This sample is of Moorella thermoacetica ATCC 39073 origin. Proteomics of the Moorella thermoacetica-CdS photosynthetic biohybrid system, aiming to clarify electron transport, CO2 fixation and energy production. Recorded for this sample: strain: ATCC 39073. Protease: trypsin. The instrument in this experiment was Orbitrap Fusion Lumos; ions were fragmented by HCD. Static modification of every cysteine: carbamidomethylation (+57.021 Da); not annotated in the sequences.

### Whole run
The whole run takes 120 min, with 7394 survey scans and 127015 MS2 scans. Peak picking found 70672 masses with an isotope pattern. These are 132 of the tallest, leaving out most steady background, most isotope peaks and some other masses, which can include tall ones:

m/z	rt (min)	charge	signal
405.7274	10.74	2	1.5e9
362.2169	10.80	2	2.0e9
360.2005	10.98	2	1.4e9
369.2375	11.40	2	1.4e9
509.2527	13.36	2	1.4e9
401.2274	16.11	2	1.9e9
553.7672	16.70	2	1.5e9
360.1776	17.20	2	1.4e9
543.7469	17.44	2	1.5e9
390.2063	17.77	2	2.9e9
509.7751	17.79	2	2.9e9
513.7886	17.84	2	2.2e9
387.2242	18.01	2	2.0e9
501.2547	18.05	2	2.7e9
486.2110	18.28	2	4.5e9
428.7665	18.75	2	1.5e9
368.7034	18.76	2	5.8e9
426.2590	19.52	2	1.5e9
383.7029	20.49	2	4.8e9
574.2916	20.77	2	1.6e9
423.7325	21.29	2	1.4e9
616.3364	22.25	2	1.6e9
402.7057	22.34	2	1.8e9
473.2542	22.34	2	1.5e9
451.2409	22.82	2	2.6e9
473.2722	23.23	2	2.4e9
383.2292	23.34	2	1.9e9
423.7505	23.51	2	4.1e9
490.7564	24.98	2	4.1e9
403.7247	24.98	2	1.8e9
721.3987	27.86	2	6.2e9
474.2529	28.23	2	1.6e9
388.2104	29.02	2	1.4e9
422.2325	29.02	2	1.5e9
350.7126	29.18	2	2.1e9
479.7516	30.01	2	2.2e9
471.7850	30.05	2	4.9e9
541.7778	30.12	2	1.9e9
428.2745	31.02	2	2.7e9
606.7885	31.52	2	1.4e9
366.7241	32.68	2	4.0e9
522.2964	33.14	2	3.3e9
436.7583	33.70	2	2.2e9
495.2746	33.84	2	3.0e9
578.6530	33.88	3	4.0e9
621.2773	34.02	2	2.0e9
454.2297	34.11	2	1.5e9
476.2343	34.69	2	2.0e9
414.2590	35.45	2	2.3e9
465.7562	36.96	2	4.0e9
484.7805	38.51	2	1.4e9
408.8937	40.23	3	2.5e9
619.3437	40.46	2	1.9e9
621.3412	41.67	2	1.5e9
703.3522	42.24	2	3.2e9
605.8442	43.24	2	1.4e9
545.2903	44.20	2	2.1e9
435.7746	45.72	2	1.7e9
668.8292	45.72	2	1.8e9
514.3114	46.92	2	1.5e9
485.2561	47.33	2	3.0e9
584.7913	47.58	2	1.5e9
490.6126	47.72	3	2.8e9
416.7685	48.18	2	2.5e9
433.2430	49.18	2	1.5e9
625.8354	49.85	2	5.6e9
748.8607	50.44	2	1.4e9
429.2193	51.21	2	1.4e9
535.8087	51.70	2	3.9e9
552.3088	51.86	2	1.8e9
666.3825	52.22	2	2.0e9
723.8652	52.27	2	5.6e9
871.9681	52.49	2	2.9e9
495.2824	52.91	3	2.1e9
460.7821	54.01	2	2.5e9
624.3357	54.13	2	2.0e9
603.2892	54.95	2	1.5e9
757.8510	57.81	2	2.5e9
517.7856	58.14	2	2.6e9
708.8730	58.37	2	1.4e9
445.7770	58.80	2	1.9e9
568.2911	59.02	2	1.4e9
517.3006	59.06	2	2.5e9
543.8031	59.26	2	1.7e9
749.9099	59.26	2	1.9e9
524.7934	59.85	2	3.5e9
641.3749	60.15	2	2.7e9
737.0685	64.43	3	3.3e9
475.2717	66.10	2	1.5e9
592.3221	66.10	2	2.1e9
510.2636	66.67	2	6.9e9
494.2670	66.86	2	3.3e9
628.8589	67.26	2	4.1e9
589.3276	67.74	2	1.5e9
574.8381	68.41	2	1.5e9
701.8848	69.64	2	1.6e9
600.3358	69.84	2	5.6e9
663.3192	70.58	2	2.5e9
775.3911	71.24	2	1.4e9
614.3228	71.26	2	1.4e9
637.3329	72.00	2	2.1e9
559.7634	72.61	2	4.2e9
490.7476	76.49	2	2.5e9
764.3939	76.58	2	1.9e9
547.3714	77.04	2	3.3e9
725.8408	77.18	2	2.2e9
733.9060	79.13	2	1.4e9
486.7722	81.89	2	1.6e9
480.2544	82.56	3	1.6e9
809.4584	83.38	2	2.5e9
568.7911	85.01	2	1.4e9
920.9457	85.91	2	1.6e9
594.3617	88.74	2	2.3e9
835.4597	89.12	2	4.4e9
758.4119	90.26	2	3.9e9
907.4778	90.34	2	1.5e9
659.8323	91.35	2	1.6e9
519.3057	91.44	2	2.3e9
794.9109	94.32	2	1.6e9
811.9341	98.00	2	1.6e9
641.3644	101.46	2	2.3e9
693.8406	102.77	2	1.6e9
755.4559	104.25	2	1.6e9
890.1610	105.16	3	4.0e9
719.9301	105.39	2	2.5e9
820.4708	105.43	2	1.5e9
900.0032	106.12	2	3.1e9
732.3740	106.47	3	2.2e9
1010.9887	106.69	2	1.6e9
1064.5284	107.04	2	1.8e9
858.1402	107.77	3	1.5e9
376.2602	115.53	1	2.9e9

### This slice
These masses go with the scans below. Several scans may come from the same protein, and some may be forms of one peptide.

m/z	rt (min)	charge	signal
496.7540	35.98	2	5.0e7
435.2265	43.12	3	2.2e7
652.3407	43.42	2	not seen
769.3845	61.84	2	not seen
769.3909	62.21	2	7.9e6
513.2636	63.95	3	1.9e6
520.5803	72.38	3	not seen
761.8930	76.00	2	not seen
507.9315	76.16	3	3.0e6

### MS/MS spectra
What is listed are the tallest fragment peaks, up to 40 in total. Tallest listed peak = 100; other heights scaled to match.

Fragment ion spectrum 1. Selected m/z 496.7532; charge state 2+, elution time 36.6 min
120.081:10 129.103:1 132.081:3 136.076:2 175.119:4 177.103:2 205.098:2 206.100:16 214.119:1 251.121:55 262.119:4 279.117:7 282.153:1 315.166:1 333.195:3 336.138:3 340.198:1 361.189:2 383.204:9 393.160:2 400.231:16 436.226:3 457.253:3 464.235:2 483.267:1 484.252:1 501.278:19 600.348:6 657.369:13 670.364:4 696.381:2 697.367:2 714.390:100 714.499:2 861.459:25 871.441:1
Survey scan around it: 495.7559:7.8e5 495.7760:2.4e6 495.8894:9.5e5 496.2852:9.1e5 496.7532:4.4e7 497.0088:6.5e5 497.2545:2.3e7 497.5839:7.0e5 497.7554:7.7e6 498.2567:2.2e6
Assignment: MFGGVTPGAR
P(correct): 99%
Protein: Carbon monoxide dehydrogenase/acetyl-CoA synthase subunit alpha (P27988)
Peak annotations:
m/z 175.119: y1
m/z 400.231: y4
m/z 501.278: y5
m/z 600.348: y6
m/z 657.369: y7
m/z 714.390: y8
m/z 861.459: y9
m/z 279.117: b2
m/z 336.138: b3
m/z 393.160: b4
m/z 383.204: y4-NH3
m/z 483.267: y5-H2O
m/z 484.252: y5-NH3
m/z 696.381: y8-H2O
m/z 697.367: y8-NH3
m/z 251.121: a2
m/z 177.103: FG-CO internal
m/z 205.098: FG internal
m/z 214.119: GGV internal
m/z 262.119: FGG internal
m/z 315.166: GGVT internal
m/z 361.189: FGGV internal
m/z 120.081: imm F

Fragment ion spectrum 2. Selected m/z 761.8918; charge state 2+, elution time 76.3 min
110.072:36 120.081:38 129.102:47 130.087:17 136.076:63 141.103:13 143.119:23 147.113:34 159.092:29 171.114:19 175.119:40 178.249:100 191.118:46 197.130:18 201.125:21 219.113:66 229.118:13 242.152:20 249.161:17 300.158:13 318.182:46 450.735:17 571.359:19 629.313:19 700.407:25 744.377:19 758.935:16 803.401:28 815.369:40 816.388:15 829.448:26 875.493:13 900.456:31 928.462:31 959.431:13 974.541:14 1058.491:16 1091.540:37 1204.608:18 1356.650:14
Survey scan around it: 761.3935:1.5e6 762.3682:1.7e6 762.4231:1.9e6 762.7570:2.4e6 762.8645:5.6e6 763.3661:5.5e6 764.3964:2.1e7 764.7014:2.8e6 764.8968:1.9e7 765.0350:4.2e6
Assignment: AFVLYLGEHDMVK isolated at M+1
P(correct): 99%
Protein: Carbon monoxide dehydrogenase/acetyl-CoA synthase subunit alpha (P27988)
Peak annotations:
m/z 147.113: y1
m/z 629.313: y5
m/z 815.369: y7
m/z 928.462: y8
m/z 1091.540: y9
m/z 1204.608: y10
m/z 219.113: b2
m/z 318.182: b3
m/z 129.102: y1-H2O
m/z 130.087: y1-NH3
m/z 191.118: a2
m/z 143.119: LG-CO internal
m/z 171.114: LG internal
m/z 300.158: LGE internal
m/z 110.072: imm H
m/z 120.081: imm F
m/z 136.076: imm Y

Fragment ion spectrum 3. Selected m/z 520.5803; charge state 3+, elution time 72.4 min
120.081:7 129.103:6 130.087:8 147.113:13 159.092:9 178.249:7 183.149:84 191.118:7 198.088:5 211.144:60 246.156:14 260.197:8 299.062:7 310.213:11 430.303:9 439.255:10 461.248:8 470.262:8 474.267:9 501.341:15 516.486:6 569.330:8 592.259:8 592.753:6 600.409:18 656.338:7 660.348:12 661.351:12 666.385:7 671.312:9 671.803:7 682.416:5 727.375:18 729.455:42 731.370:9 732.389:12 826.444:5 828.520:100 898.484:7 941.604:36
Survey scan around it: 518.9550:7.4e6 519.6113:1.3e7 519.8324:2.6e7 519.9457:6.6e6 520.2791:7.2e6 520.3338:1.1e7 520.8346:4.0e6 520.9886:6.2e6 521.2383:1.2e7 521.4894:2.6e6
Assignment: AFVLYLGEHDMVK with a calcium ion in place of two protons (+37.947 Da); the site is not settled
P(correct): 40%
Protein: Carbon monoxide dehydrogenase/acetyl-CoA synthase subunit alpha (P27988), if the peptide is right
Peak annotations:
m/z 147.113: y1
m/z 671.312: y11^2+
m/z 592.259: b10^2+
m/z 129.103: y1-H2O
m/z 130.087: y1-NH3
m/z 191.118: a2
m/z 120.081: imm F

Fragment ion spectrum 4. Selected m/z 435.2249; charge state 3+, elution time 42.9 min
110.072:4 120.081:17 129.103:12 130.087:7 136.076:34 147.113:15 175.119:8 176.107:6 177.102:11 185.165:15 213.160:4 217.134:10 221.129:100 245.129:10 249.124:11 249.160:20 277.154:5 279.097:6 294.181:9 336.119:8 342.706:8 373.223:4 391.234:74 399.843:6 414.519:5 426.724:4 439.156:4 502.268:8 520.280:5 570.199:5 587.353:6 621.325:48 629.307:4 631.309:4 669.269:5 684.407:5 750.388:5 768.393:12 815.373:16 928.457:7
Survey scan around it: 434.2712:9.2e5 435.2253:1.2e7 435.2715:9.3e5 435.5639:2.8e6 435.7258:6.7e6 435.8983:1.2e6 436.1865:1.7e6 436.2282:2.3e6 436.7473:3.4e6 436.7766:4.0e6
Assignment: VLYLGEHDMVK
P(correct): 75%
Protein: Carbon monoxide dehydrogenase/acetyl-CoA synthase subunit alpha (P27988), if the peptide is right
Peak annotations:
m/z 147.113: y1
m/z 629.307: y5
m/z 815.373: y7
m/z 928.457: y8
m/z 213.160: b2
m/z 129.103: y1-H2O
m/z 130.087: y1-NH3
m/z 185.165: a2
m/z 110.072: imm H
m/z 136.076: imm Y

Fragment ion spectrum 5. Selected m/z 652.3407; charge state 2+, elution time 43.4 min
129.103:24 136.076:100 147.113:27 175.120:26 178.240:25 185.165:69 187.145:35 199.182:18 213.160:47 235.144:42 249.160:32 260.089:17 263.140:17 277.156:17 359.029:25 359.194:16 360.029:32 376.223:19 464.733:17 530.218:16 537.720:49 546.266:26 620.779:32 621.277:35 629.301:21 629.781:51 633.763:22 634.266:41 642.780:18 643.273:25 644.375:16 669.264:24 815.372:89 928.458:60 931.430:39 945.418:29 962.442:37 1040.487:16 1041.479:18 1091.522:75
Assignment: VLYLGEHDMVK
P(correct): 99%
Protein: Carbon monoxide dehydrogenase/acetyl-CoA synthase subunit alpha (P27988)
Peak annotations:
m/z 147.113: y1
m/z 815.372: y7
m/z 928.458: y8
m/z 464.733: y8^2+
m/z 1091.522: y9
m/z 546.266: y9^2+
m/z 213.160: b2
m/z 376.223: b3
m/z 129.103: y1-H2O
m/z 1040.487: b9-H2O
m/z 185.165: a2
m/z 249.160: LY-CO internal
m/z 277.156: LY internal
m/z 136.076: imm Y

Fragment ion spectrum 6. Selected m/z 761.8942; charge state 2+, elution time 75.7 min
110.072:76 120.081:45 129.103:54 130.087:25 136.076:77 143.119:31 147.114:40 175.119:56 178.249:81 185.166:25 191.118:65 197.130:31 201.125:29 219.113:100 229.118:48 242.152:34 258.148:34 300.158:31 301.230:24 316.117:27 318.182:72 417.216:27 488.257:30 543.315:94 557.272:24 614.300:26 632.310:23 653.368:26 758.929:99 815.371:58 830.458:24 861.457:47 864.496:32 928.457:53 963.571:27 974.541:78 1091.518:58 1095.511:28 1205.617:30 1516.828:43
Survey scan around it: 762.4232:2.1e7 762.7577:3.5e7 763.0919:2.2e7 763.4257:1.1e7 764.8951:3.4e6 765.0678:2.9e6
Assignment: AFVLYLGEHDMVK isolated at M+1
P(correct): 99%
Protein: Carbon monoxide dehydrogenase/acetyl-CoA synthase subunit alpha (P27988)
Peak annotations:
m/z 147.114: y1
m/z 815.371: y7
m/z 928.457: y8
m/z 1091.518: y9
m/z 219.113: b2
m/z 318.182: b3
m/z 129.103: y1-H2O
m/z 130.087: y1-NH3
m/z 191.118: a2
m/z 300.158: LGE internal
m/z 110.072: imm H
m/z 120.081: imm F
m/z 136.076: imm Y

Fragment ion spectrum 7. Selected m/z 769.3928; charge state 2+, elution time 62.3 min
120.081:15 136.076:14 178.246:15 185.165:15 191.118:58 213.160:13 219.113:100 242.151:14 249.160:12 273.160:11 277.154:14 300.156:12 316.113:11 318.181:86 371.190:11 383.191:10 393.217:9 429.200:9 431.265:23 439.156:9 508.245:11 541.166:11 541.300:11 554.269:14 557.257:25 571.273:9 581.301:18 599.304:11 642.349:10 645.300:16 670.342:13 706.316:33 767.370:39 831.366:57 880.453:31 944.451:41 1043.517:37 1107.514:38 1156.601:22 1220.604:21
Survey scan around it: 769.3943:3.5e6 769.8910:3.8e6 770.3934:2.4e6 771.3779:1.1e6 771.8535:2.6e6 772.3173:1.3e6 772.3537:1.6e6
Assignment: AFVLYLGEHDM(+15.99)VK
P(correct): 99%
Protein: Carbon monoxide dehydrogenase/acetyl-CoA synthase subunit alpha (P27988)
Peak annotations:
m/z 393.217: y3
m/z 508.245: y4
m/z 645.300: y5
m/z 831.366: y7
m/z 944.451: y8
m/z 1107.514: y9
m/z 1220.604: y10
m/z 219.113: b2
m/z 318.181: b3
m/z 431.265: b4
m/z 581.301: y5-CH4SO
m/z 767.370: y7-CH4SO
m/z 880.453: y8-CH4SO
m/z 1043.517: y9-CH4SO
m/z 1156.601: y10-CH4SO
m/z 191.118: a2
m/z 185.165: VL-CO internal
m/z 213.160: VL internal
m/z 249.160: LY-CO internal
m/z 277.154: LY internal
m/z 300.156: LGE internal
m/z 439.156: GEHD internal
m/z 120.081: imm F
m/z 136.076: imm Y

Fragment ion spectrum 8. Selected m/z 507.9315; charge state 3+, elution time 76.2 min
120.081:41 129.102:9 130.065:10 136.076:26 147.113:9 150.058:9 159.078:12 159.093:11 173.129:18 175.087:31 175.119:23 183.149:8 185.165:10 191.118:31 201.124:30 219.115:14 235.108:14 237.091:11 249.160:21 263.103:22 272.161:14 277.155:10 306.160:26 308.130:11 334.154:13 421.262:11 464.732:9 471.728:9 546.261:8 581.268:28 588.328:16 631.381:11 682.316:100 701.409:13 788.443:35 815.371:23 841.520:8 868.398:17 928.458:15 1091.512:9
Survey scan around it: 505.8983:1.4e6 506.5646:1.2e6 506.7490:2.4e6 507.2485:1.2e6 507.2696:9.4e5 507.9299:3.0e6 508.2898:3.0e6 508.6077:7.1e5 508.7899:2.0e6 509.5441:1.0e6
Against scan 7, the neutral mass is about 16.00 Da lighter. Recurring here: that scan's b2. Moved by the same mass: that scan's y7 to 815.371, y8 to 928.458, y9 to 1091.512.
Assignment: AFVLYLGEHDMVK
P(correct): 90%
Protein: Carbon monoxide dehydrogenase/acetyl-CoA synthase subunit alpha (P27988)
Peak annotations:
m/z 147.113: y1
m/z 815.371: y7
m/z 928.458: y8
m/z 464.732: y8^2+
m/z 1091.512: y9
m/z 546.261: y9^2+
m/z 219.115: b2
m/z 129.102: y1-H2O
m/z 191.118: a2
m/z 120.081: imm F
m/z 136.076: imm Y

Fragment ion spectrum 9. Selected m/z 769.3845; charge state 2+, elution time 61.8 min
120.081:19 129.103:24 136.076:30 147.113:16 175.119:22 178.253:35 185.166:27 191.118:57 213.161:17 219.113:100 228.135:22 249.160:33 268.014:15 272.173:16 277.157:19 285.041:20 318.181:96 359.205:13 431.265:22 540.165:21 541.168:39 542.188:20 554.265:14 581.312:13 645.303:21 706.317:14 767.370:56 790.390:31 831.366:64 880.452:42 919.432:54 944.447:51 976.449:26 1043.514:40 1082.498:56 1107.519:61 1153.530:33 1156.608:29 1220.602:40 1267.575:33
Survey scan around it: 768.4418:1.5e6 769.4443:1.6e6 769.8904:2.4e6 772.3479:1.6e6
Same precursor as scan 7 and at about the same time. The peaks in common include scan 7's b2, b3, b4, y5, y7, y8, y9 and y10.
Assignment: AFVLYLGEHDM(+15.99)VK
P(correct): 90%
Protein: Carbon monoxide dehydrogenase/acetyl-CoA synthase subunit alpha (P27988)
Peak annotations:
m/z 147.113: y1
m/z 645.303: y5
m/z 831.366: y7
m/z 944.447: y8
m/z 1107.519: y9
m/z 554.265: y9^2+
m/z 1220.602: y10
m/z 219.113: b2
m/z 318.181: b3
m/z 431.265: b4
m/z 129.103: y1-H2O
m/z 767.370: y7-CH4SO
m/z 880.452: y8-CH4SO
m/z 1043.514: y9-CH4SO
m/z 1156.608: y10-CH4SO
m/z 191.118: a2
m/z 185.166: VL-CO internal
m/z 213.161: VL internal
m/z 249.160: LY-CO internal
m/z 277.157: LY internal
m/z 120.081: imm F
m/z 136.076: imm Y
Further peaks fit a co-eluting peptide: GVINAYESCIASPR (2+, m/z 768.88): y1 175.119, y2 272.173, y3 359.205, y7 790.390, y8 919.432, y9 1082.498, y10 1153.530, y11 1267.575

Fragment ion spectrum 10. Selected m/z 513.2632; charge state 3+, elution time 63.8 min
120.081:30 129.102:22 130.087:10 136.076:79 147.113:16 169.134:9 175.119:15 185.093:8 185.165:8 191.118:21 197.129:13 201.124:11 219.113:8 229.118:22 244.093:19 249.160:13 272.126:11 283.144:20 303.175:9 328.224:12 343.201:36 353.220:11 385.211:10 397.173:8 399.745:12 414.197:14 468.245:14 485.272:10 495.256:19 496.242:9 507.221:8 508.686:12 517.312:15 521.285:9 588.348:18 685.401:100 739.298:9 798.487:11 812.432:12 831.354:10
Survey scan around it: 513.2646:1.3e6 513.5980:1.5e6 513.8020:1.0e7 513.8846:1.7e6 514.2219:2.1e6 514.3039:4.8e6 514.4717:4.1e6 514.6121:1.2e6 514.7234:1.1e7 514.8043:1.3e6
The same neutral mass as scan 9, at another charge, but 2 min later. Shared peaks include scan 9's b2, y1 and y7.
Assignment: AFVLYLGEHDM(+15.99)VK
P(correct): 90%
Protein: Carbon monoxide dehydrogenase/acetyl-CoA synthase subunit alpha (P27988)
Peak annotations:
m/z 147.113: y1
m/z 831.354: y7
m/z 219.113: b2
m/z 129.102: y1-H2O
m/z 130.087: y1-NH3
m/z 191.118: a2
m/z 120.081: imm F
m/z 136.076: imm Y
Further peaks fit a co-eluting peptide: LDLPATLAGR (2+, m/z 513.80): y1 175.119, b2 229.118, y5 517.312, y6 588.348, y7 685.401, y8 798.487

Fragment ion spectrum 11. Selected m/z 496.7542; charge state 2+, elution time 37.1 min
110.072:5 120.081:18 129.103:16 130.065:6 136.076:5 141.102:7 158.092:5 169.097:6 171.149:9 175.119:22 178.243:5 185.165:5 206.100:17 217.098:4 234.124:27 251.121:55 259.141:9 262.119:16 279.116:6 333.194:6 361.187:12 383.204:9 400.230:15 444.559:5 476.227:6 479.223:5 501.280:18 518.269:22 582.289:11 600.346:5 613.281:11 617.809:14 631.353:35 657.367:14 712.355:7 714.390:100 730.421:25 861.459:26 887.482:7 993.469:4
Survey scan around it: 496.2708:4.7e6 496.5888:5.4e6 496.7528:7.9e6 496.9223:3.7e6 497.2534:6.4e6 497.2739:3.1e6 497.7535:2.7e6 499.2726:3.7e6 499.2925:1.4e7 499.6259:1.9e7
Same precursor as scan 1 and at about the same time. Recurring here: that scan's b2, y1, y4, y5, y6, y7, y8 and y9.
Assignment: MFGGVTPGAR
P(correct): 99%
Protein: Carbon monoxide dehydrogenase/acetyl-CoA synthase subunit alpha (P27988)
Peak annotations:
m/z 175.119: y1
m/z 400.230: y4
m/z 501.280: y5
m/z 600.346: y6
m/z 657.367: y7
m/z 714.390: y8
m/z 861.459: y9
m/z 279.116: b2
m/z 158.092: y1-NH3
m/z 383.204: y4-NH3
m/z 251.121: a2
m/z 262.119: FGG internal
m/z 361.187: FGGV internal
m/z 120.081: imm F

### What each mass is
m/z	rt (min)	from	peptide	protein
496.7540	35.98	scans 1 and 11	MFGGVTPGAR	Carbon monoxide dehydrogenase/acetyl-CoA synthase subunit alpha (P27988)
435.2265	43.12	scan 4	VLYLGEHDMVK (uncertain)	Carbon monoxide dehydrogenase/acetyl-CoA synthase subunit alpha (P27988), if the peptide is right
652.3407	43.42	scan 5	VLYLGEHDMVK	Carbon monoxide dehydrogenase/acetyl-CoA synthase subunit alpha (P27988)
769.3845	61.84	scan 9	AFVLYLGEHDM(+15.99)VK	Carbon monoxide dehydrogenase/acetyl-CoA synthase subunit alpha (P27988)
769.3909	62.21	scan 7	AFVLYLGEHDM(+15.99)VK	Carbon monoxide dehydrogenase/acetyl-CoA synthase subunit alpha (P27988)
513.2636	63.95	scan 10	AFVLYLGEHDM(+15.99)VK	Carbon monoxide dehydrogenase/acetyl-CoA synthase subunit alpha (P27988)
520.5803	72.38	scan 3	AFVLYLGEHDMVK with a calcium ion in place of two protons (+37.947 Da) (unlocalised) (only a guess)	Carbon monoxide dehydrogenase/acetyl-CoA synthase subunit alpha (P27988), if the peptide is right
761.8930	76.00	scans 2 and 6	AFVLYLGEHDMVK isolated at M+1	Carbon monoxide dehydrogenase/acetyl-CoA synthase subunit alpha (P27988)
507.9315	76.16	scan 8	AFVLYLGEHDMVK	Carbon monoxide dehydrogenase/acetyl-CoA synthase subunit alpha (P27988)

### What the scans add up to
- Scans 1, 2, 5, 6, 7, 8, 9, 10 and 11: 3 peptides of Carbon monoxide dehydrogenase/acetyl-CoA synthase subunit alpha (P27988). These scans cover residues 228-237 and 250-262 of its 729 residues. Scans 3 and 4 may belong here too.